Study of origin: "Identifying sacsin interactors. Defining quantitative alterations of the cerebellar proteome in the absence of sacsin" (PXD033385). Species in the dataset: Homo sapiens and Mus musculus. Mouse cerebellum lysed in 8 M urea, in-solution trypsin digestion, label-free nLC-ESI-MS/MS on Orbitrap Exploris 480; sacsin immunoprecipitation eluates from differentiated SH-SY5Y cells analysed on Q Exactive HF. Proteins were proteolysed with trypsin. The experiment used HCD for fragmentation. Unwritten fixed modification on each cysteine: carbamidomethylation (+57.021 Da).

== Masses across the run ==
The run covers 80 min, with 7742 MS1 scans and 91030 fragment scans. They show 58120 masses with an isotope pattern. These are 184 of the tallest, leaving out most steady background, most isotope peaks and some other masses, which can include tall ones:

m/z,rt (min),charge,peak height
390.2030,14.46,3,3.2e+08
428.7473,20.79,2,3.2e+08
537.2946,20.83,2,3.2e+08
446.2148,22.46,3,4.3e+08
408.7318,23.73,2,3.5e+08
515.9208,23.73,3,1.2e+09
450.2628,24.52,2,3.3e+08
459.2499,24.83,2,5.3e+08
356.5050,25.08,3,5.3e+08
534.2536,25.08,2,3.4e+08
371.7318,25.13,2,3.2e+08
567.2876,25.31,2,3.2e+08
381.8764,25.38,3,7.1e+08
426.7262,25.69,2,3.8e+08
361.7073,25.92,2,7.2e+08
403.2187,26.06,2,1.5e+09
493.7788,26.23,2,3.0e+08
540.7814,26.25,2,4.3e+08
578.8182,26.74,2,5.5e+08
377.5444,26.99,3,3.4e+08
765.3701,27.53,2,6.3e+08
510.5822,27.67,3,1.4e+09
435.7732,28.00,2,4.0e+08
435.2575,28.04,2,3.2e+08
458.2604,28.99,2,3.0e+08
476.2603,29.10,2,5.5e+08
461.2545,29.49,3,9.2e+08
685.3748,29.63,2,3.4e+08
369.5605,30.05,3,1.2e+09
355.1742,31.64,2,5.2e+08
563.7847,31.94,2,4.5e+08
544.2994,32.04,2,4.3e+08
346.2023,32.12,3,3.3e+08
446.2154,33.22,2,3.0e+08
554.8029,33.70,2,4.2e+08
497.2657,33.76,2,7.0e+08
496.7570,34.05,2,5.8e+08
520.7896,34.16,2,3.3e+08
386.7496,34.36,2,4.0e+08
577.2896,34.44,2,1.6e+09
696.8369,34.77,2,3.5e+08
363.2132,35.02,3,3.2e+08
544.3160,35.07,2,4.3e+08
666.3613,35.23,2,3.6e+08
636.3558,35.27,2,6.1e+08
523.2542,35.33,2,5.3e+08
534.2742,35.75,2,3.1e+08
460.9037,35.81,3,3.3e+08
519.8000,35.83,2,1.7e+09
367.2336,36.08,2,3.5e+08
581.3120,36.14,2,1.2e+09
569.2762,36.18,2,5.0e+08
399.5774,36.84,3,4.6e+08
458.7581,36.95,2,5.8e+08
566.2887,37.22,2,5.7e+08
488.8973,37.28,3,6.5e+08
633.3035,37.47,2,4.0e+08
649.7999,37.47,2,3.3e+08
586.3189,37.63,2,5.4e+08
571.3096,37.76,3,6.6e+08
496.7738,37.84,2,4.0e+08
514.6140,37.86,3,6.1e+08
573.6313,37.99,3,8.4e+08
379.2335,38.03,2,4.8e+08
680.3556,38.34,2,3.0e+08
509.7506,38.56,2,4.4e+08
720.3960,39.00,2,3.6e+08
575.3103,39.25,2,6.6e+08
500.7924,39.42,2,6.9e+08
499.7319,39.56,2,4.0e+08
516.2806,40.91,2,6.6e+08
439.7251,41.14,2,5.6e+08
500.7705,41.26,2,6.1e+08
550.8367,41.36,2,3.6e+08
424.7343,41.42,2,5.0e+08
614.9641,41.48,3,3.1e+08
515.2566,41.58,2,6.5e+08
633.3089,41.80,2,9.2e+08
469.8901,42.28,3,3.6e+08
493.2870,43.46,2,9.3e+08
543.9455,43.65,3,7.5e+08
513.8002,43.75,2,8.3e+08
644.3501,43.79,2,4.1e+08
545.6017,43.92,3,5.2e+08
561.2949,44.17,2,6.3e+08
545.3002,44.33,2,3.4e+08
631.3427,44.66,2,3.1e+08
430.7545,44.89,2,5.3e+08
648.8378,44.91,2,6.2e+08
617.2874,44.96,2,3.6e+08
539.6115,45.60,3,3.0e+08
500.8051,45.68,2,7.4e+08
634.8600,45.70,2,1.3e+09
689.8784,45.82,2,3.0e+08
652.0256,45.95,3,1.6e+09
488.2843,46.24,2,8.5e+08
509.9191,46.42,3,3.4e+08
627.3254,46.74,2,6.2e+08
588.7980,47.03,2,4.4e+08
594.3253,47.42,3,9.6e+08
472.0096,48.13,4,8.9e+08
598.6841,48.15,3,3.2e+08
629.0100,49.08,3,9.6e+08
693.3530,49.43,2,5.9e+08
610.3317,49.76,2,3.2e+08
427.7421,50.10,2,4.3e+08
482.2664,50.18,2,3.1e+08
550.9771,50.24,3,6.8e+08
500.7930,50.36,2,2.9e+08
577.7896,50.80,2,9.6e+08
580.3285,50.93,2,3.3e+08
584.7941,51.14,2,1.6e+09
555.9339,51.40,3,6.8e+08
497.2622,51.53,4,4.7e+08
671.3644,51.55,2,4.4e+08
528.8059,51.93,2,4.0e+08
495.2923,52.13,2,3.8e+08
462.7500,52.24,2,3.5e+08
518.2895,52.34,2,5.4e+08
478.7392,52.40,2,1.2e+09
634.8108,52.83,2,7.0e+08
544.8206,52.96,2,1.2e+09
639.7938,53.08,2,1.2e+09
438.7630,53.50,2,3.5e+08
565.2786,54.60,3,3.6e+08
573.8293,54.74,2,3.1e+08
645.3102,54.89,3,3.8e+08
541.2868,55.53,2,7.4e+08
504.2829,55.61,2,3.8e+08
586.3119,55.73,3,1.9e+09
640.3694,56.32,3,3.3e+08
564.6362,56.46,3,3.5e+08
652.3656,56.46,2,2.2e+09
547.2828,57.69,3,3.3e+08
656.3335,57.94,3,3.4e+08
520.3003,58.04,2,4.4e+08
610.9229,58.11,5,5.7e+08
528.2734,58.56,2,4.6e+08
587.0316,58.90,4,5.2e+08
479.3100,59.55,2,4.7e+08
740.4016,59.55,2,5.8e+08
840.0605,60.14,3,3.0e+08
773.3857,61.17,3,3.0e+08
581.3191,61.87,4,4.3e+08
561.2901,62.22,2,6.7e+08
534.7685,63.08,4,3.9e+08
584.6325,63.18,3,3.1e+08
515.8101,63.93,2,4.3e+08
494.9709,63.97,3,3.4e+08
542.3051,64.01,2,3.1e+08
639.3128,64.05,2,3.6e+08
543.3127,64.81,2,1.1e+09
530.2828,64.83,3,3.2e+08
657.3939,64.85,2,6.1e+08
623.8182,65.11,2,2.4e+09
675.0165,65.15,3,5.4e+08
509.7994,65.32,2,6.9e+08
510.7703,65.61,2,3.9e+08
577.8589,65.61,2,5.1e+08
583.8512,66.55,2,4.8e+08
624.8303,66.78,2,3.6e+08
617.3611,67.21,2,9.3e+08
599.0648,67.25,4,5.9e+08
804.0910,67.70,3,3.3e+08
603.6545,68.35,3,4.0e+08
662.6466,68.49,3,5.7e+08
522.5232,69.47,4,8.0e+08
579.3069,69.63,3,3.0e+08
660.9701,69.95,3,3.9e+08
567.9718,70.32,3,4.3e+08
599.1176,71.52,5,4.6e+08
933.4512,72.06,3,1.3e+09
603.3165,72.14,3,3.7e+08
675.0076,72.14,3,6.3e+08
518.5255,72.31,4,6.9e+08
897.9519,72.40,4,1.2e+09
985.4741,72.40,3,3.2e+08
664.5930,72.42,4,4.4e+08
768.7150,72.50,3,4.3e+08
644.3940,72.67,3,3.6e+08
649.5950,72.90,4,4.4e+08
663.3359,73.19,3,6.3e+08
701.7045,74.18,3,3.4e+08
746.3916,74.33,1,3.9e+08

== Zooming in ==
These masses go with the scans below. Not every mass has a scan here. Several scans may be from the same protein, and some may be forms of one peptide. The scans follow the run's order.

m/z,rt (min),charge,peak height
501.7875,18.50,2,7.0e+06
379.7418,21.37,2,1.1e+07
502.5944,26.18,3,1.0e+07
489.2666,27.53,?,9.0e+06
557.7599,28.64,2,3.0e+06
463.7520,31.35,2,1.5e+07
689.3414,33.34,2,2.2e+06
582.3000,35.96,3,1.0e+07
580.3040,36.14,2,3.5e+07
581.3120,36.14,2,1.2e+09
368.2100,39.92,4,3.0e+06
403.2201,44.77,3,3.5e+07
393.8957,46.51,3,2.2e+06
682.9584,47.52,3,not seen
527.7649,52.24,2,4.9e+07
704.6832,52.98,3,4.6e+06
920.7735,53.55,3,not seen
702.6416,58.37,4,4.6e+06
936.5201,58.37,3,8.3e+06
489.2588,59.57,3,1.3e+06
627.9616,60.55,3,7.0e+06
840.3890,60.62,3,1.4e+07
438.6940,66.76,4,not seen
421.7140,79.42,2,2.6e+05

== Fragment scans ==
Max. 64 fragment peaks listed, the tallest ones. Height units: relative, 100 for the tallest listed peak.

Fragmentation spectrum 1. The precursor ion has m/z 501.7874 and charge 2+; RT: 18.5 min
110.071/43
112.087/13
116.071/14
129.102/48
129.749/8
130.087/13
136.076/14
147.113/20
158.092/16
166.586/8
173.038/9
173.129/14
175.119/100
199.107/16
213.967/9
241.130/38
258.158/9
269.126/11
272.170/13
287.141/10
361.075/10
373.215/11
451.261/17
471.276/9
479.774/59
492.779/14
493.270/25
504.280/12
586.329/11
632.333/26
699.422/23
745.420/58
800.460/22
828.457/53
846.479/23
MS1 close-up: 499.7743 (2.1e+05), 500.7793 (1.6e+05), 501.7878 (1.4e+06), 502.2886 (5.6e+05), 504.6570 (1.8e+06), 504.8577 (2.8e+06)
Ranked matches:
* TRLQSLER, 99%
What each peak is: 112.087 imm R-17 | 158.092 y1-17 | 175.119 y1 | 241.130 b2-17 | 258.158 b2 | 373.215 y6(2+) | 451.261 y7(2+) | 492.779 precursor-18(2+) | 493.270 precursor-17(2+) | 504.280 y4 | 586.329 b5 | 632.333 y5 | 699.422 b6 | 745.420 y6 | 800.460 a7 | 828.457 b7

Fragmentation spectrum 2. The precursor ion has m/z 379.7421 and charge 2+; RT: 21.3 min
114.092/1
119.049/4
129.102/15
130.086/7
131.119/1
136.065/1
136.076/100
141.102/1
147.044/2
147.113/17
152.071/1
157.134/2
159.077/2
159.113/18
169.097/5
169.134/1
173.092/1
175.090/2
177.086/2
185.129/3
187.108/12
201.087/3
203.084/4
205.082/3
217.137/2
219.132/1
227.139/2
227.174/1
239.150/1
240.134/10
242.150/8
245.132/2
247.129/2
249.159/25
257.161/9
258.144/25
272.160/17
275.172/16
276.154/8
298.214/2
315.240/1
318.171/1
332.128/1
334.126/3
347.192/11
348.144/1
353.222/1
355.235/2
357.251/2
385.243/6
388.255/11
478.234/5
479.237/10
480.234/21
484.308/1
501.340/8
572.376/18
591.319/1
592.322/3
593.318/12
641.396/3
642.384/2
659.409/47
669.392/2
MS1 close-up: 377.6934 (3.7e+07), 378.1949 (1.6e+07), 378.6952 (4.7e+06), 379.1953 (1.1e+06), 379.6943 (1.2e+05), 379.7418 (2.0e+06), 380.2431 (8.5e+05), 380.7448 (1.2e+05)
Ranked matches:
* VSALIQK, 99%
What each peak is: 129.102 y1-18 | 130.086 y1-17 | 147.113 y1 | 159.113 a2 | 169.097 b2-18 | 187.108 b2 | 240.134 b3-18 | 257.161 y2-18 | 258.144 b3 | 272.160 int SAL | 275.172 y2 | 298.214 int ALI | 353.222 b4-18 | 355.235 int LIQ | 385.243 int SALI | 388.255 y3 | 484.308 b5 | 501.340 y4 | 572.376 y5 | 641.396 y6-18 | 642.384 y6-17 | 659.409 y6

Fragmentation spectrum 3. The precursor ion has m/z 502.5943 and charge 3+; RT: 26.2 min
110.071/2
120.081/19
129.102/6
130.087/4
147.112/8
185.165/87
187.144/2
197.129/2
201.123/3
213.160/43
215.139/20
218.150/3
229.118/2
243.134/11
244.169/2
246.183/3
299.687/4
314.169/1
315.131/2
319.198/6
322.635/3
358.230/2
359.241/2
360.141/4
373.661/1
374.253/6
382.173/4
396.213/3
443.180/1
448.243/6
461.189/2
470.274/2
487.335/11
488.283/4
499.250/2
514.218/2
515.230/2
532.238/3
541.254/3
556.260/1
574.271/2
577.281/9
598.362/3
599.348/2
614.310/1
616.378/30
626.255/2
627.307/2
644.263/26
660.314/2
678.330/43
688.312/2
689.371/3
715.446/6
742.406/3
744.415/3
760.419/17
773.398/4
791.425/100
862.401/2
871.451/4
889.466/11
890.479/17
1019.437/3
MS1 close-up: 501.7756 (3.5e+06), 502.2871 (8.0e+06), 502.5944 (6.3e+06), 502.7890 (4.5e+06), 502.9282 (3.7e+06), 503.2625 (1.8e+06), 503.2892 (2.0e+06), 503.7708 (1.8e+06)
Ranked matches:
* ERNEDFVEIARK, 99%
What each peak is: 120.081 imm F | 129.102 y1-18 | 130.087 y1-17 | 147.112 y1 | 244.169 y4(2+) | 299.687 y5-18(2+) | 314.169 int EIA | 322.635 b5(2+) | 358.230 y6(2+) | 374.253 y3 | 470.274 int EIAR | 487.335 y4 | 598.362 y5-18 | 599.348 y5-17 | 616.378 y5 | 626.255 b5-18 | 644.263 b5 | 715.446 y6 | 1019.437 b8
Probably mixed in: LVITEETAK, charge 2, m/z 502.29; its peaks: 213.160 b2 | 218.150 y2 | 319.198 y3 | 448.243 y4 | 577.281 y5 | 678.330 y6 | 890.479 y8

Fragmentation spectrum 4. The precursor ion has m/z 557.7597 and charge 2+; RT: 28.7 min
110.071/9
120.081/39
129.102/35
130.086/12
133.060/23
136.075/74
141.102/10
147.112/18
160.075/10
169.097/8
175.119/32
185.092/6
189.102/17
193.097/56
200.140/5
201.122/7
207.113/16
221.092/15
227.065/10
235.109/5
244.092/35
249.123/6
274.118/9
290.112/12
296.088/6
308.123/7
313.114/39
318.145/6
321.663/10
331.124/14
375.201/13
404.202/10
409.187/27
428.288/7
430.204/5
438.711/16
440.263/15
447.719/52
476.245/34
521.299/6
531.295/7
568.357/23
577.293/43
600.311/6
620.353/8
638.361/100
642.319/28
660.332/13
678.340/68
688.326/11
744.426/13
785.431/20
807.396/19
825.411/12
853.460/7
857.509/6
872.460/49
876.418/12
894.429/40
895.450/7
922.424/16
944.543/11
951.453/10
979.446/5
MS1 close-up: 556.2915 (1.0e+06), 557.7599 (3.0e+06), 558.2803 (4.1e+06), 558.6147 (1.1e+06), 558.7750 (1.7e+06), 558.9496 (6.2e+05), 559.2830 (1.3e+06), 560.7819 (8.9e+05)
Ranked matches:
* GYSFT(-18.01)TTAER, 80%
* GYS(-18.01)FTTTAER, 5%
* another sequence or form, 15%
What each peak is under the best match: 120.081 imm F | 136.075 imm Y | 175.119 y1 | 185.092 int T(-18.01)T | 193.097 a2 | 207.113 int SF-28 | 221.092 b2 | 235.109 int SF | 290.112 b3-18 | 308.123 b3 | 318.145 int SFT(-18.01) | 321.663 y6-18(2+) | 375.201 y3 | 404.202 y7(2+) | 438.711 y8-18(2+) | 447.719 y8(2+) | 476.245 y4 | 577.293 y5 | 642.319 y6-18 | 660.332 y6 | 807.396 y7 | 876.418 y8-18 | 894.429 y8

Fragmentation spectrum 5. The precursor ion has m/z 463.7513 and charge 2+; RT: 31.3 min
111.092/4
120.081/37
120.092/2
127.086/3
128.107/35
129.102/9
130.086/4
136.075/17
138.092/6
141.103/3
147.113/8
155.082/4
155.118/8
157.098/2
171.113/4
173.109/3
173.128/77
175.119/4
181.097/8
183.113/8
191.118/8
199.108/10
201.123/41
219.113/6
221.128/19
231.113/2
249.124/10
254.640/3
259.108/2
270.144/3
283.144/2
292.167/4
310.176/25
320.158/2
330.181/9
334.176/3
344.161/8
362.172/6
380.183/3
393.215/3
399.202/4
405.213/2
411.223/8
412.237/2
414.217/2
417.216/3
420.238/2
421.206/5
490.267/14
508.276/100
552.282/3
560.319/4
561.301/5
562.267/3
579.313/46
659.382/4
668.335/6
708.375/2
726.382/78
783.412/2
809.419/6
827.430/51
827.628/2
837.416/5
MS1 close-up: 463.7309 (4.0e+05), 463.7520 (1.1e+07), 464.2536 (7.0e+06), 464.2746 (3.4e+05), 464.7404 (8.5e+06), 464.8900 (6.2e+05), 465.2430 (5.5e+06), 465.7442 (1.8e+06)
Ranked matches:
* VTFAPTYK, 99%
What each peak is: 120.081 imm F | 129.102 y1-18 | 130.086 y1-17 | 136.075 imm Y | 147.113 y1 | 171.113 int PT-28 | 173.128 a2 | 181.097 int PT-18 | 183.113 b2-18 | 191.118 int FA-28 | 199.108 int PT | 201.123 b2 | 219.113 int FA | 221.128 int TF-28 | 231.113 int TF-18 | 249.124 int TF | 254.640 y4(2+) | 270.144 int APT | 292.167 y2-18 | 310.176 y2 | 320.158 int TFA | 330.181 b3-18 | 344.161 int PTY-18 | 362.172 int PTY | 393.215 y3-18 | 405.213 y7-18(2+) | 411.223 y3 | 414.217 y7(2+) | 417.216 int TFAP | 490.267 y4-18 | 508.276 y4 | 561.301 y5-18 | 579.313 y5 | 708.375 y6-18 | 726.382 y6 | 809.419 y7-18 | 827.430 y7

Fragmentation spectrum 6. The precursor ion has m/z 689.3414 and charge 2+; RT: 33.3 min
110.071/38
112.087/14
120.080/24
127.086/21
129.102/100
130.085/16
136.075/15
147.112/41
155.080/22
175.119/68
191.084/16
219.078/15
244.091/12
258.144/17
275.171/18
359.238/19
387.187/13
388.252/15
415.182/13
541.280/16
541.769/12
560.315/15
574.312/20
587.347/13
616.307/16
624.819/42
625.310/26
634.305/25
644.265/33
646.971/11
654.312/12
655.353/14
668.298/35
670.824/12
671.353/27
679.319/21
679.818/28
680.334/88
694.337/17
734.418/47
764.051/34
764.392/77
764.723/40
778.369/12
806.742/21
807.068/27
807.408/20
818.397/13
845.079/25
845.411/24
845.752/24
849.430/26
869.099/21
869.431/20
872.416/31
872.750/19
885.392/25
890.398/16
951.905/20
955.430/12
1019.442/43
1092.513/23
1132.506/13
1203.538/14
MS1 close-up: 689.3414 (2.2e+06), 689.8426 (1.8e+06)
Compared with scan 3, the neutral mass is about 128.09 Da lighter. The peaks in common include scan 3's b5 and b8. Shifted by that mass: that scan's y4 to 359.238 (y3 here), y6 to 587.347 (y5 here).
Ranked matches:
* ERNEDFVEIAR, 99%
What each peak is: 112.087 imm R-17 | 120.080 imm F | 175.119 y1 | 359.238 y3 | 587.347 y5 | 616.307 y10-17(2+) | 624.819 y10(2+) | 644.265 b5 | 680.334 precursor-18(2+) | 734.418 y6 | 849.430 y7 | 890.398 b7 | 1019.442 b8 | 1092.513 y9 | 1132.506 b9

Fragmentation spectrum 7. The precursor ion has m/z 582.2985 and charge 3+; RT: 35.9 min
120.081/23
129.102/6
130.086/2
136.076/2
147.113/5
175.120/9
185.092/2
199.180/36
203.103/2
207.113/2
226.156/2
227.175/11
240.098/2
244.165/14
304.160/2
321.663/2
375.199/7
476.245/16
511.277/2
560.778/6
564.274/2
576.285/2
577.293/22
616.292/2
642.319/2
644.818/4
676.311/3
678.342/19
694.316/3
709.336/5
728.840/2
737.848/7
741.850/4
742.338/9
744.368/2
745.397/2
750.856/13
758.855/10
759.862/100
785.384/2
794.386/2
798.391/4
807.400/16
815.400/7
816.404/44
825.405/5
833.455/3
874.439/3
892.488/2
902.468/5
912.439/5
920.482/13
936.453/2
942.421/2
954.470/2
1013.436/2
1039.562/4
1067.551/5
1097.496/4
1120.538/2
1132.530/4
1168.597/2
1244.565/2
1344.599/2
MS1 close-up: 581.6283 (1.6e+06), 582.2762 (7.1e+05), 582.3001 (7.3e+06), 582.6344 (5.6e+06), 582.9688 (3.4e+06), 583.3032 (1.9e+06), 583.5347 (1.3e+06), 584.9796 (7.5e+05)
Ranked matches:
* ILTERGYSFTTTAER, 99%
What each peak is: 120.081 imm F | 136.076 imm Y | 175.120 y1 | 185.092 int TT-18 | 199.180 a2 | 203.103 int TT | 227.175 b2 | 304.160 y2 | 375.199 y3 | 476.245 y4 | 576.285 b10-17(2+) | 577.293 y5 | 644.818 y11(2+) | 678.342 y6 | 709.336 y12(2+) | 750.856 y13-18(2+) | 759.862 y13(2+) | 807.400 y7-18 | 816.404 y14(2+) | 825.405 y7 | 833.455 b7 | 892.488 a8 | 902.468 b8-18 | 912.439 y8 | 920.482 b8 | 1039.562 a9 | 1067.551 b9 | 1132.530 y10 | 1168.597 b10

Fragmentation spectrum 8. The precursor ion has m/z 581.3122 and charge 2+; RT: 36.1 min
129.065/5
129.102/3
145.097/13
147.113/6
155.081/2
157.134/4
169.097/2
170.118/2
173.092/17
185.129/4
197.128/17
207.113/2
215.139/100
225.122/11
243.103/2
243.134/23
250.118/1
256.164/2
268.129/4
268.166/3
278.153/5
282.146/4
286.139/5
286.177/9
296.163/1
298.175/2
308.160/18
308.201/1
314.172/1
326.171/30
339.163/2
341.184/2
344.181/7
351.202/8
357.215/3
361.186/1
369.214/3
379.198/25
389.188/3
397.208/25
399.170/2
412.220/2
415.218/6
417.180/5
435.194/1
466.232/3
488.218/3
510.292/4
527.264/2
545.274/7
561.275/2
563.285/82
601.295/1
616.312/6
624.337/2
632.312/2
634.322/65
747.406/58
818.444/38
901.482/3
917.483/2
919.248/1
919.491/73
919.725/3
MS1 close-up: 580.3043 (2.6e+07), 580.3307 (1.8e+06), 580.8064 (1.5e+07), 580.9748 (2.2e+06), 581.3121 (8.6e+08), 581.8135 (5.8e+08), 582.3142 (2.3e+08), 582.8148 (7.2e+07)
Ranked matches:
* EITALAPSTMK, 99%
What each peak is: 129.102 y1-18 | 145.097 int TA-28 | 147.113 y1 | 155.081 int TA-18 | 157.134 int AL-28 | 169.097 int AP | 173.092 int TA | 185.129 int AL | 215.139 a2 | 225.122 b2-18 | 243.134 b2 | 256.164 int ALA | 268.129 int PST-18 | 268.166 int ITA-18 | 278.153 y2 | 282.146 y5(2+) | 286.139 int PST | 286.177 int ITA | 326.171 b3-18 | 344.181 b3 | 357.215 int TALA | 361.186 y3-18 | 369.214 int LAPS | 379.198 y3 | 397.208 b4-18 | 415.218 b4 | 417.180 int PSTM | 466.232 y4 | 510.292 b5-18 | 545.274 y5-18 | 563.285 y5 | 616.312 y6-18 | 634.322 y6 | 747.406 y7 | 818.444 y8 | 901.482 y9-18 | 919.491 y9

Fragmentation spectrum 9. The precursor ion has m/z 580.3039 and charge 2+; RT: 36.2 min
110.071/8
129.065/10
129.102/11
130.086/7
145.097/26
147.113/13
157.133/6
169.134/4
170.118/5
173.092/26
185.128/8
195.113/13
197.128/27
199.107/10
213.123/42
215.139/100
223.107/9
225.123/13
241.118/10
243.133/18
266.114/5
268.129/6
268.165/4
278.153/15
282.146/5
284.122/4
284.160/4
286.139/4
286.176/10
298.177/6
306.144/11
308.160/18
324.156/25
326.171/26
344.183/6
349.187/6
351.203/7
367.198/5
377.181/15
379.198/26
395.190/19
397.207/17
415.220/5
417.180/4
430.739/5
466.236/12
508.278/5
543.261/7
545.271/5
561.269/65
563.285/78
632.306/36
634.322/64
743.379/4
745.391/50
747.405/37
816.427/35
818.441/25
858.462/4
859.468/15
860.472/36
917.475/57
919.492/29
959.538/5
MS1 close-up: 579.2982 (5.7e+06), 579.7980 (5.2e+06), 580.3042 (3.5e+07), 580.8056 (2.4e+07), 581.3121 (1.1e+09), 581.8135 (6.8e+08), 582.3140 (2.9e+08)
Against scan 8, this peptide measures about 2.02 Da lighter. Shared peaks include scan 8's b2, b3, b4, y1, y2 and y3. Shifted by that mass: scan 8's y5 to 561.269, y6 to 632.306, y7 to 745.391, y8 to 816.427, y9 to 917.475.
Ranked matches:
* EITALAP(+15.99)S(-18.01)TMK, 60%
* EITALAPST(-18.01)M(+15.99)K, 20%
* EITALAPS(-18.01)TM(+15.99)K, 10%
What each peak is under the best match: 129.102 y1-18 | 130.086 y1-17 | 145.097 int TA-28 | 147.113 y1 | 157.133 int AL-28 | 173.092 int TA | 185.128 int AL | 215.139 a2 | 225.123 b2-18 | 243.133 b2 | 266.114 int P(+15.99)S(-18.01)T-18 | 268.165 int ITA-18 | 278.153 y2 | 284.122 int P(+15.99)S(-18.01)T | 286.176 int ITA | 298.177 int LAP(+15.99) | 326.171 b3-18 | 344.183 b3 | 367.198 int LAP(+15.99)S(-18.01) | 379.198 y3 | 397.207 b4-18 | 415.220 b4 | 543.261 y5-18 | 561.269 y5 | 632.306 y6 | 745.391 y7 | 816.427 y8 | 917.475 y9

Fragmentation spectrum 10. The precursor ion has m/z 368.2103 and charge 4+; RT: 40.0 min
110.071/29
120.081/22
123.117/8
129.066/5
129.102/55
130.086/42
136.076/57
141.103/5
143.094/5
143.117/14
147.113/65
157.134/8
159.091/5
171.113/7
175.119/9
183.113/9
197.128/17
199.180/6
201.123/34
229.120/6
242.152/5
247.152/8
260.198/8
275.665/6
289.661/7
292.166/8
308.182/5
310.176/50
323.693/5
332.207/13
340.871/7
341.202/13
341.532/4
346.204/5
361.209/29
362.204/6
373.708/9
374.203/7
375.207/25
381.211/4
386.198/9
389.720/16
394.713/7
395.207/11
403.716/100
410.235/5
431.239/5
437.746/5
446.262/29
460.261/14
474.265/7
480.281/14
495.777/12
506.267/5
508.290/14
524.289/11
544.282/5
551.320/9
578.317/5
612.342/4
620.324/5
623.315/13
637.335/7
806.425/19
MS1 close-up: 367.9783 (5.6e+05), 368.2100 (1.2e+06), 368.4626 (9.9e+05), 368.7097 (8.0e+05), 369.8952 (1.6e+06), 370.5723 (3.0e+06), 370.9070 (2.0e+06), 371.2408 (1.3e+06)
Ranked matches:
* DLLRNHGIAGLYK, 99%
What each peak is: 110.071 imm H | 129.066 int AG | 129.102 y1-18 | 130.086 y1-17 | 136.076 imm Y | 143.117 int GI-28 | 147.113 y1 | 171.113 int GI | 201.123 a2 | 229.120 b2 | 292.166 y2-18 | 310.176 y2 | 375.207 b6(2+) | 394.713 b7-18(2+) | 395.207 b7-17(2+) | 403.716 b7(2+) | 460.261 b8(2+) | 480.281 y4 | 495.777 b9(2+) | 524.289 b10(2+) | 551.320 y5 | 612.342 b5 | 806.425 b7

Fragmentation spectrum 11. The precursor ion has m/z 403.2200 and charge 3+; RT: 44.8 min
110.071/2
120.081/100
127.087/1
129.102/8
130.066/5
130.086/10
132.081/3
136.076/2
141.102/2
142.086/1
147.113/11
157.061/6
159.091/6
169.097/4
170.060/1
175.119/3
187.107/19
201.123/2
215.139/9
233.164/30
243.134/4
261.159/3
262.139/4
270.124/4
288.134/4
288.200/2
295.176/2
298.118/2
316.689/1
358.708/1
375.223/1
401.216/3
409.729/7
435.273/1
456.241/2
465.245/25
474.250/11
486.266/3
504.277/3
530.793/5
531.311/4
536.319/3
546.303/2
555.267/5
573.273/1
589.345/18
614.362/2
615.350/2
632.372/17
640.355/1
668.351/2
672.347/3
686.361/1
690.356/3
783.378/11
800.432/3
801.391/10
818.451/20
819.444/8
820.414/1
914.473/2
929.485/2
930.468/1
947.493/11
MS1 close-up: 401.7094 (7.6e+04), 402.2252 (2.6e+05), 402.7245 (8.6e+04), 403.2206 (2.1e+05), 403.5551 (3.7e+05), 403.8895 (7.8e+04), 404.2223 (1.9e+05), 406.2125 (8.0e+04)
Ranked matches:
* FIEWTRLDK, 99%
What each peak is: 120.081 imm F | 129.102 y1-18 | 130.086 y1-17 | 147.113 y1 | 159.091 imm W | 215.139 int IE-28 | 233.164 a2 | 243.134 int IE | 261.159 b2 | 262.139 y2 | 270.124 int WT-18 | 288.134 int WT | 316.689 y5(2+) | 375.223 y3 | 401.216 y6-17(2+) | 409.729 y6(2+) | 465.245 b7-17(2+) | 474.250 y7(2+) | 486.266 int TRLD | 530.793 y8(2+) | 573.273 int EWTR | 614.362 y5-18 | 615.350 y5-17 | 632.372 y5 | 818.451 y6 | 929.485 b7-17 | 930.468 y7-17 | 947.493 y7

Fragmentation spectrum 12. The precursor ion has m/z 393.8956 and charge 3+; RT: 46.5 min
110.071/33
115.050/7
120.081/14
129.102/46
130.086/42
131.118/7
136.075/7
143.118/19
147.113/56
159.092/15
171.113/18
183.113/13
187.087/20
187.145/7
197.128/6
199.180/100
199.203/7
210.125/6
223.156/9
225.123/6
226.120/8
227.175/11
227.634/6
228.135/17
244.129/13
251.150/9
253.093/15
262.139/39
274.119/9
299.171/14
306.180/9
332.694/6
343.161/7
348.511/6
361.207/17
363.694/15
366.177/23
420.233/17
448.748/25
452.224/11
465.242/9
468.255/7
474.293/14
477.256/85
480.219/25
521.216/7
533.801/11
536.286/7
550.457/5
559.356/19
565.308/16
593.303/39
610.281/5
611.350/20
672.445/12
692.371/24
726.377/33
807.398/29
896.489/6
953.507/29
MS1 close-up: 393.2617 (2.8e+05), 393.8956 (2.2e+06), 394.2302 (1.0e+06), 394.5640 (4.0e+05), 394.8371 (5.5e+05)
Ranked matches:
* LLGGLDHIVDK, 99%
What each peak is: 110.071 imm H | 115.050 int GG | 129.102 y1-18 | 130.086 y1-17 | 143.118 int LG-28 | 147.113 y1 | 171.113 int LG | 199.180 a2 | 223.156 int HI-28 | 227.175 b2 | 228.135 int LGG | 244.129 y2-18 | 251.150 int HI | 253.093 int DH | 262.139 y2 | 306.180 y5(2+) | 343.161 int GGLD | 361.207 y3 | 363.694 y6(2+) | 366.177 int LDH | 420.233 y7(2+) | 448.748 y8(2+) | 465.242 int DHIV | 468.255 y9-18(2+) | 474.293 y4 | 477.256 y9(2+) | 533.801 y10(2+) | 611.350 y5 | 726.377 y6 | 896.489 y8 | 953.507 y9

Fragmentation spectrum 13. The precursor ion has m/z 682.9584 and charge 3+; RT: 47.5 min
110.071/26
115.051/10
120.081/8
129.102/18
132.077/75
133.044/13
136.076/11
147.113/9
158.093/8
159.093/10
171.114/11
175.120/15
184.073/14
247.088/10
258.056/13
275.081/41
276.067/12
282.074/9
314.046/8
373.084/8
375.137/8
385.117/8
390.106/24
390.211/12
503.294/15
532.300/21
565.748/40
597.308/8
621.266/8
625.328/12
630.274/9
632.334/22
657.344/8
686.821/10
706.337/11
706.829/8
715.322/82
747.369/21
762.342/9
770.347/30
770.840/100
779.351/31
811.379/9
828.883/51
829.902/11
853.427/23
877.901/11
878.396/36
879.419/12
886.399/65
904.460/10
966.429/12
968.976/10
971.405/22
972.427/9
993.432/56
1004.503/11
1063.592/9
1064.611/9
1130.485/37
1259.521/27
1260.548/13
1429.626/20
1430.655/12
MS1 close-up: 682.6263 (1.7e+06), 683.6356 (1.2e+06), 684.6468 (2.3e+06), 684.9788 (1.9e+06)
Ranked matches:
* NCDVQGLEHDMDEINTR at M+1, 90%
What each peak is: 110.071 imm H | 133.044 imm C(cam) | 158.093 y1-17 | 171.114 int GL | 175.120 y1 | 247.088 a2 | 258.056 b2-17 | 275.081 b2 | 276.067 int CD | 373.084 b3-17 | 390.106 b3 | 390.211 y3 | 503.294 y4 | 565.748 y9(2+) | 621.266 y10-18(2+) | 630.274 y10(2+) | 632.334 y5 | 686.821 y11(2+) | 715.322 y12(2+) | 747.369 y6 | 770.347 y13-18(2+) | 770.840 y13-17(2+) | 779.351 y13(2+) | 828.883 y14(2+) | 877.901 y15-17(2+) | 878.396 y7 | 886.399 y15(2+) | 966.429 y16(2+) | 993.432 y8 | 1130.485 y9 | 1259.521 y10 | 1429.626 y12

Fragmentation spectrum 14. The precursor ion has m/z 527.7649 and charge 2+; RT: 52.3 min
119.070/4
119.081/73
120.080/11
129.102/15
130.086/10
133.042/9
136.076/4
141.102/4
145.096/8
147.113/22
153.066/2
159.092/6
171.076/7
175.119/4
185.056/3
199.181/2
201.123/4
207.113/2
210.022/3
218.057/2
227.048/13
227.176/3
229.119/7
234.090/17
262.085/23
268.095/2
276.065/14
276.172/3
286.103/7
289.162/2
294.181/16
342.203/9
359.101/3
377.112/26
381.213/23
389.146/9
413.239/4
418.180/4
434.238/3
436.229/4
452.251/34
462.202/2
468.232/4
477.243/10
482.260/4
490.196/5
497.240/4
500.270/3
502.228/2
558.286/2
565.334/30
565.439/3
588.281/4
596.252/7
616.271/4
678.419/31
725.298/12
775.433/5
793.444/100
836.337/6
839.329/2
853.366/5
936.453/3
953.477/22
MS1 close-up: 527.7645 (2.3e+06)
Ranked matches:
* TCDLLASFK, 99%
What each peak is: 120.080 imm F | 129.102 y1-18 | 130.086 y1-17 | 133.042 imm C(cam) | 147.113 y1 | 199.181 int LL-28 | 201.123 int DL-28 | 227.176 int LL | 229.119 int DL | 234.090 a2 | 262.085 b2 | 276.065 int CD | 276.172 y2-18 | 294.181 y2 | 342.203 int DLL | 359.101 b3-18 | 377.112 b3 | 381.213 y3 | 389.146 int CDL | 413.239 int DLLA | 434.238 y4-18 | 452.251 y4 | 462.202 a4 | 468.232 y8-18(2+) | 477.243 y8(2+) | 490.196 b4 | 565.334 y5 | 678.419 y6 | 775.433 y7-18 | 793.444 y7 | 936.453 y8-17 | 953.477 y8

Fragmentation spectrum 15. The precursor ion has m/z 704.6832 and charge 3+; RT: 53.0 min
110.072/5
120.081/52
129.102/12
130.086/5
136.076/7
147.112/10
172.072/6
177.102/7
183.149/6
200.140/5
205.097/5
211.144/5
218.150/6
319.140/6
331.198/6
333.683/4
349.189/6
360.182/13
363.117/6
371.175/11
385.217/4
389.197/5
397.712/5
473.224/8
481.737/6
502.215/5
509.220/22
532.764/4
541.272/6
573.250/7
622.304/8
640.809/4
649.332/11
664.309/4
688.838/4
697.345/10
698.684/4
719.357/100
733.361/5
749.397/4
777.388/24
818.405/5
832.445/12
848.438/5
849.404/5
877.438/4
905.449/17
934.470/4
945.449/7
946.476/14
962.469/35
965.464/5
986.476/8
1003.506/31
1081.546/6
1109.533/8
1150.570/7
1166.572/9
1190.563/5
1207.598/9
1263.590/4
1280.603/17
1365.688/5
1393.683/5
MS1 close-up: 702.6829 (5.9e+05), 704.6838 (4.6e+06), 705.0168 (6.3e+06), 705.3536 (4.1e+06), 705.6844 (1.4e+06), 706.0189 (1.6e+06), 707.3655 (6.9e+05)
Ranked matches:
* IDRYTQQGFGNLPICMAK, 99%
What each peak is: 120.081 imm F | 129.102 y1-18 | 130.086 y1-17 | 136.076 imm Y | 147.112 y1 | 172.072 int GN | 177.102 int GF-28 | 183.149 int LP-28 | 200.140 y2-18 | 205.097 int GF | 211.144 int LP | 218.150 y2 | 319.140 int FGN | 349.189 y3 | 360.182 y6(2+) | 363.117 int CMA | 371.175 int PIC | 385.217 b3 | 389.197 b6(2+) | 473.224 b8-17(2+) | 481.737 b8(2+) | 502.215 int PICM | 509.220 y4 | 573.250 int PICMA | 622.304 y5 | 640.809 b11(2+) | 649.332 b5 | 688.838 b12-17(2+) | 697.345 b12(2+) | 698.684 precursor-18(3+) | 719.357 y6 | 749.397 a6 | 777.388 b6 | 832.445 y7 | 905.449 b7 | 934.470 a8 | 945.449 b8-17 | 946.476 y8 | 962.469 b8 | 986.476 y9-17 | 1003.506 y9 | 1081.546 a9 | 1109.533 b9 | 1150.570 y10 | 1166.572 b10 | 1190.563 y11-17 | 1207.598 y11 | 1263.590 b11-17 | 1280.603 b11 | 1365.688 a12 | 1393.683 b12

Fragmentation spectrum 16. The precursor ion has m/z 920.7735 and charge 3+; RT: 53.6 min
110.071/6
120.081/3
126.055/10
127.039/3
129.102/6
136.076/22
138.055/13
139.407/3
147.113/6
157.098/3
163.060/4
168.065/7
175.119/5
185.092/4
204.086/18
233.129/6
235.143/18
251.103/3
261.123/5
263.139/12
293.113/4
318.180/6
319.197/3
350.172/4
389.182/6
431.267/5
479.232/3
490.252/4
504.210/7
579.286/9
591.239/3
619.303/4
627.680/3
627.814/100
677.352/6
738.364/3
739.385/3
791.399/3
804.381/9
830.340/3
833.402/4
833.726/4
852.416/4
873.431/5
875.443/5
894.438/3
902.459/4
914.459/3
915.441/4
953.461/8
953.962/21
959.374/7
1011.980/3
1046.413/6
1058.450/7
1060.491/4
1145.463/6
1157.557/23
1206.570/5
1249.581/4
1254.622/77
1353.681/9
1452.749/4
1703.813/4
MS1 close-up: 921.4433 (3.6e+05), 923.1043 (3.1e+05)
Ranked matches:
* VYSPYQDYYEVVPPNAHEATYVR, 90%
What each peak is: 110.071 imm H | 136.076 imm Y | 157.098 int SP-28 | 175.119 y1 | 185.092 int SP | 233.129 int PY-28 | 235.143 a2 | 251.103 int YS | 261.123 int PY | 263.139 b2 | 293.113 int YE | 350.172 b3 | 389.182 int PYQ | 504.210 int PYQD | 579.286 y10(2+) | 619.303 y11-17(2+) | 627.814 y11(2+) | 677.352 y12(2+) | 738.364 y6 | 791.399 y14(2+) | 804.381 y20(3+) | 830.340 int PYQDYY | 875.443 y7 | 1011.980 b17(2+) | 1157.557 y10 | 1249.581 y21(2+) | 1254.622 y11 | 1353.681 y12 | 1452.749 y13

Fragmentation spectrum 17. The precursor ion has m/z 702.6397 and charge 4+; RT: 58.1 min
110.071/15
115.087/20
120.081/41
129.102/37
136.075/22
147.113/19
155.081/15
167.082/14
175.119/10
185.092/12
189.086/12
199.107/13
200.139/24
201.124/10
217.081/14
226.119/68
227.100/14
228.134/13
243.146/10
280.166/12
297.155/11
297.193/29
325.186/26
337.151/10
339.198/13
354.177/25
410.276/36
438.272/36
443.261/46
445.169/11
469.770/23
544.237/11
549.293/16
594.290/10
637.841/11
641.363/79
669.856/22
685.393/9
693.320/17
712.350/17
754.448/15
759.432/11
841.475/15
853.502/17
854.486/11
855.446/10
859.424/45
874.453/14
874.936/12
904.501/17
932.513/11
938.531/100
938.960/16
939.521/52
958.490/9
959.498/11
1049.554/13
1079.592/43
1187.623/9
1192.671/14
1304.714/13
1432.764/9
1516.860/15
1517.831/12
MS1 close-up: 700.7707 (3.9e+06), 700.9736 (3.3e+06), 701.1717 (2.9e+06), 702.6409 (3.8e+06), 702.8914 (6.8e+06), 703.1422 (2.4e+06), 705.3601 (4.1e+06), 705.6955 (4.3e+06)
Ranked matches:
* GPAVLPEPLKPQAAFPQQPSLPTPAQK, 90%
What each peak is: 120.081 imm F | 129.102 y1-18 | 147.113 y1 | 155.081 b2 | 226.119 b3 | 297.155 int PQA | 297.193 a4 | 325.186 b4 | 354.177 int PQQ | 410.276 a5 | 438.272 b5 | 443.261 y4 | 469.770 y9(2+) | 637.841 y12-17(2+) | 641.363 y6 | 685.393 b14(2+) | 754.448 y7 | 841.475 y8 | 938.531 y9 | 1049.554 y10-17 | 1516.860 b15

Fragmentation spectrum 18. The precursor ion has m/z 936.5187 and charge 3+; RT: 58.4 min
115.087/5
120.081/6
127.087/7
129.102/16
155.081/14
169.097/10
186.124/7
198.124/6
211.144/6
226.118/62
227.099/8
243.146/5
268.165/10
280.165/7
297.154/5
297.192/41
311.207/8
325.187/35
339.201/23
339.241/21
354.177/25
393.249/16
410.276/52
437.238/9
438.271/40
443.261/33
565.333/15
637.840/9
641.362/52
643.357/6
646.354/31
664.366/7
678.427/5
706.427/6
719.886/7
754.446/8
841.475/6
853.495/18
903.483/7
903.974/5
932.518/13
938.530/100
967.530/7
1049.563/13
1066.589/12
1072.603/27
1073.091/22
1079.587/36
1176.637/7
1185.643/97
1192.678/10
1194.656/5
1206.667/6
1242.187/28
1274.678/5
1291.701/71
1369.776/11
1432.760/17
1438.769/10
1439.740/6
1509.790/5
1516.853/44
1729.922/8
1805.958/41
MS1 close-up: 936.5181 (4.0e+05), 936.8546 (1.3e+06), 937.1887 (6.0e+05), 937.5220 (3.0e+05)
The same neutral mass as scan 17, in a different charge state and at about the same time. Shared peaks include scan 17's b4, b5, b15, y4, y6, y7, y8 and y9.
Ranked matches:
* GPAVLPEPLKPQAAFPQQPSLPTPAQK, 99%
What each peak is: 120.081 imm F | 127.087 a2 | 129.102 y1-18 | 155.081 b2 | 169.097 int PA | 198.124 a3 | 211.144 int LP | 226.118 b3 | 268.165 int PAV | 297.154 int PQA | 297.192 a4 | 325.187 b4 | 339.241 int PLK | 354.177 int PQQ | 410.276 a5 | 437.238 int LPEP | 438.271 b5 | 443.261 y4 | 565.333 int PEPLK | 637.840 y12-17(2+) | 641.362 y6 | 646.354 y12(2+) | 664.366 b7 | 719.886 y13(2+) | 754.446 y7 | 841.475 y8 | 903.483 y17(2+) | 938.530 y9 | 967.530 y18(2+) | 1049.563 y10-17 | 1066.589 y10 | 1072.603 y20(2+) | 1176.637 y11-18 | 1185.643 y22(2+) | 1194.656 y11 | 1242.187 y23(2+) | 1274.678 y12-17 | 1291.701 y12 | 1369.776 b14 | 1438.769 y13 | 1516.853 b15 | 1805.958 y17

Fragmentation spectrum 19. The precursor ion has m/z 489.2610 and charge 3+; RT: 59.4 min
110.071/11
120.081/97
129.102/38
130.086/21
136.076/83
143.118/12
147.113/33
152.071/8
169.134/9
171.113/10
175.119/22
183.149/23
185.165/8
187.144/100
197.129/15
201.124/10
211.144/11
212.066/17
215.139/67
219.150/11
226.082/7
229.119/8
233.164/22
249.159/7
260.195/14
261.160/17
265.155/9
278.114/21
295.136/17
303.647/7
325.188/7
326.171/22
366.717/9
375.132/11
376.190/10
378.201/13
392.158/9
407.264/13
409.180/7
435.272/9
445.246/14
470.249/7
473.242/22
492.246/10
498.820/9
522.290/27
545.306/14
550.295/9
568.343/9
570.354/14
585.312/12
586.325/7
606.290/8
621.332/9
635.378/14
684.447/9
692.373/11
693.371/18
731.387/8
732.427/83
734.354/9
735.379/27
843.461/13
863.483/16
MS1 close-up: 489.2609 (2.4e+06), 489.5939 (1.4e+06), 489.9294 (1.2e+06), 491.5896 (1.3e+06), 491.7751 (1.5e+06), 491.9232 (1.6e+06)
Ranked matches:
* TLYNNQPIDFLK, 99%
What each peak is: 120.081 imm F | 129.102 y1-18 | 130.086 y1-17 | 136.076 imm Y | 147.113 y1 | 183.149 int PI-28 | 187.144 a2 | 197.129 b2-18 | 201.124 int ID-28 | 211.144 int PI | 215.139 b2 | 229.119 int ID | 233.164 int FL-28 | 260.195 y2 | 261.160 int FL | 278.114 int YN | 326.171 int PID | 366.717 y6(2+) | 378.201 b3 | 392.158 int YNN | 407.264 y3 | 473.242 int PIDF | 492.246 b4 | 522.290 y4 | 586.325 int PIDFL | 606.290 b5 | 635.378 y5 | 732.427 y6 | 843.461 y7-17

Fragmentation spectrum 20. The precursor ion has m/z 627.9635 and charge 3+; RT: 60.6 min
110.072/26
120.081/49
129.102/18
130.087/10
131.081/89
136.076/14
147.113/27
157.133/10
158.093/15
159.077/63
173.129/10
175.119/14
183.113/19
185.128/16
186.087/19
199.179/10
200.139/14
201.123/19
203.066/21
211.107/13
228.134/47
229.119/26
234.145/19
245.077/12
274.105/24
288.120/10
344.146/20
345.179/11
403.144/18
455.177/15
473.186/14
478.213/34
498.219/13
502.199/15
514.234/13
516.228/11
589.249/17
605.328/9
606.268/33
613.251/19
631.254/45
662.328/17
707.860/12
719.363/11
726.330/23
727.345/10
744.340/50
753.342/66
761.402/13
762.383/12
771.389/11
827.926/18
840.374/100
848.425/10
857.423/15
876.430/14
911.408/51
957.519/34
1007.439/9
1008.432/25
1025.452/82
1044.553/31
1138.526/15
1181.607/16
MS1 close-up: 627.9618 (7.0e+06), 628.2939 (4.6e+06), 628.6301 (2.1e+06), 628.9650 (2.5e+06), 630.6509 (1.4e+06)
Ranked matches:
* SAEDLDLLNASFQDESK, 99%
What each peak is: 120.081 imm F | 129.102 y1-18 | 130.087 y1-17 | 131.081 a2 | 147.113 y1 | 158.093 int NA-28 | 159.077 b2 | 186.087 int NA | 200.139 int LN-28 | 201.123 int DL-28 | 228.134 int LN | 229.119 int DL | 234.145 y2 | 245.077 int ED | 288.120 b3 | 344.146 int DLD | 345.179 y3-18 | 403.144 b4 | 473.186 int EDLD | 478.213 y4 | 498.219 b5-18 | 516.228 b5 | 589.249 y5-17 | 606.268 y5 | 613.251 b6-18 | 631.254 b6 | 726.330 b7-18 | 744.340 b7 | 753.342 y6 | 840.374 y7 | 857.423 b8 | 911.408 y8 | 1007.439 y9-18 | 1008.432 y9-17 | 1025.452 y9 | 1138.526 y10

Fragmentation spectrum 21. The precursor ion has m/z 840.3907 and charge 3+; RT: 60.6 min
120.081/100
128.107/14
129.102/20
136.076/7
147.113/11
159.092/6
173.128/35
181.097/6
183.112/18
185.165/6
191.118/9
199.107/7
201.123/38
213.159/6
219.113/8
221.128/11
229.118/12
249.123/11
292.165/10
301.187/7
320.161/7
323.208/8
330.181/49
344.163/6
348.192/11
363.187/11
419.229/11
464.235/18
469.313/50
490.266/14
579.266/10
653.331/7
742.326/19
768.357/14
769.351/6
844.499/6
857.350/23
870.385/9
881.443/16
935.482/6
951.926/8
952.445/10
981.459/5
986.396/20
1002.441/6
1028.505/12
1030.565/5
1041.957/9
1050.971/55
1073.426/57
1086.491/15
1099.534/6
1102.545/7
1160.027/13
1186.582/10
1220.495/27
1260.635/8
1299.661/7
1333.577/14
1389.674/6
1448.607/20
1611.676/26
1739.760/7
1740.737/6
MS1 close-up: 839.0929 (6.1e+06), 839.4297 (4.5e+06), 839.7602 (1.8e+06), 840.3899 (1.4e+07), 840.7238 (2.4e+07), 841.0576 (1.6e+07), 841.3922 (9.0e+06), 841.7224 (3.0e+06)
Relative to scan 5, this peptide measures about 1592.66 Da heavier. The peaks in common include that scan's b2 and y1. Shifted by that mass, divided by the ion's charge: scan 5's y4(2+) to 1050.971 (y17(2+) here).
Ranked matches:
* VTFAPTYKYDLFSEDYDTSEK, 99%
What each peak is: 120.081 imm F | 129.102 y1-18 | 136.076 imm Y | 147.113 y1 | 173.128 a2 | 181.097 int PT-18 | 183.112 b2-18 | 191.118 int FA-28 | 199.107 int PT | 201.123 b2 | 219.113 int FA | 221.128 int TF-28 | 229.118 int DL | 249.123 int TF | 292.165 int YK | 320.161 int TFA | 330.181 b3-18 | 348.192 b3 | 363.187 y3 | 419.229 b4 | 464.235 y4 | 490.266 int PTYK | 579.266 y5 | 653.331 int PTYKY | 742.326 y6 | 768.357 int PTYKYD | 857.350 y7 | 870.385 y14(2+) | 951.926 y15(2+) | 986.396 y8 | 1002.441 y16(2+) | 1041.957 y17-18(2+) | 1050.971 y17(2+) | 1073.426 y9 | 1086.491 y18(2+) | 1160.027 y19(2+) | 1186.582 b10 | 1220.495 y10 | 1299.661 b11 | 1333.577 y11 | 1448.607 y12 | 1611.676 y13 | 1739.760 y14

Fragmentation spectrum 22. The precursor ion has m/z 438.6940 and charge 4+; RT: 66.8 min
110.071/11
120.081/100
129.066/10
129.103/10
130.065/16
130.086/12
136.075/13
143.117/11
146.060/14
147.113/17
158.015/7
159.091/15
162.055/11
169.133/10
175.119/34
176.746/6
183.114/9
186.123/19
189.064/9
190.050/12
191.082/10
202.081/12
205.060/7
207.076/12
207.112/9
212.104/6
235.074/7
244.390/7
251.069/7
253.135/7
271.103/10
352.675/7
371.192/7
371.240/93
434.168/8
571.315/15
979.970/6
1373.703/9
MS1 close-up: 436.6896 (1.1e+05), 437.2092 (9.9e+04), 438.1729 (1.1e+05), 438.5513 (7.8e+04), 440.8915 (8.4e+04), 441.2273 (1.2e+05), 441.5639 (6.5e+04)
Ranked matches: unassigned

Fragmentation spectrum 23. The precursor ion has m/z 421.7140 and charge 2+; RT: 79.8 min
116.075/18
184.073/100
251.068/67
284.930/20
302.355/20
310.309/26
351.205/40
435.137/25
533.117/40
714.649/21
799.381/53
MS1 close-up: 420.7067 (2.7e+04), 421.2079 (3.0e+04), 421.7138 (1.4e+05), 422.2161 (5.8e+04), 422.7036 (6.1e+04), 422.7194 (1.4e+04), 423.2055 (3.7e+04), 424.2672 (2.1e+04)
Ranked matches: unassigned

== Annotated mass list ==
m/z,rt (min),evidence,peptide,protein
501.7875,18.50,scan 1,TRLQSLER,Slc25a22
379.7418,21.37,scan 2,VSALIQK,Blmh
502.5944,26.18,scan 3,ERNEDFVEIARK,Synj1
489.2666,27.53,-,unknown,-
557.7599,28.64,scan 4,GYSFT(-18.01)TTAER (site uncertain),Actg1 (or a close relative)
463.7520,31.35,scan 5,VTFAPTYK,Synj1
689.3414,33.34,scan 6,ERNEDFVEIAR,Synj1
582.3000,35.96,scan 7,ILTERGYSFTTTAER,Actg1 (or a close relative)
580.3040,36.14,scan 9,EITALAP(+15.99)S(-18.01)TMK (site uncertain),Actg1 (or a close relative)
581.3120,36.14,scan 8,EITALAPSTMK,Actg1 (or a close relative)
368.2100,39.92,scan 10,DLLRNHGIAGLYK,Slc25a22
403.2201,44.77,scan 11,FIEWTRLDK,Serpinb6
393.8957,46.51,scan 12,LLGGLDHIVDK,Wapl
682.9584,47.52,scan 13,NCDVQGLEHDMDEINTR at M+1,Macf1
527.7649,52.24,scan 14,TCDLLASFK,Serpinb6
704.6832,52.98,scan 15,IDRYTQQGFGNLPICMAK,Mthfd1l
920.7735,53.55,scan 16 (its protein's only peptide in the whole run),VYSPYQDYYEVVPPNAHEATYVR,Plekhb1 (rests on one peptide)
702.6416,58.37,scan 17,GPAVLPEPLKPQAAFPQQPSLPTPAQK,Synj1
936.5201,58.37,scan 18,GPAVLPEPLKPQAAFPQQPSLPTPAQK,Synj1
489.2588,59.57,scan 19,TLYNNQPIDFLK,Blmh
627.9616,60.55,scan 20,SAEDLDLLNASFQDESK,Synj1
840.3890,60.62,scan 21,VTFAPTYKYDLFSEDYDTSEK,Synj1
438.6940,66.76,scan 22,unknown,-
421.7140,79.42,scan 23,unknown,-

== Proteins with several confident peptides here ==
- Scans 1 and 10: 2 peptides of Mitochondrial glutamate carrier 1 (Slc25a22, Q9D6M3). These scans cover residues 176-188 and 251-258 of its 323 residues.
- Scans 2 and 19: 2 peptides of Bleomycin hydrolase (Blmh, Q8R016). These scans cover residues 11-17 and 298-309 of its 455 residues.
- Scans 3, 5, 6, 17, 18, 20 and 21: 6 peptides of Synaptojanin-1 (Synj1, Q8CHC4). These scans cover residues 699-710, 778-798, 820-836 and 1230-1256 of its 1574 residues.
- Scans 4, 7, 8 and 9: 3 peptides of Actin, cytoplasmic 2 (Actg1, P63260). These scans cover residues 192-206 and 316-326 of its 375 residues. Each could also come from a close relative.
- Scans 11 and 14: 2 peptides of Serpin B6 (Serpinb6, Q60854). These scans cover residues 101-109 and 255-263 of its 378 residues.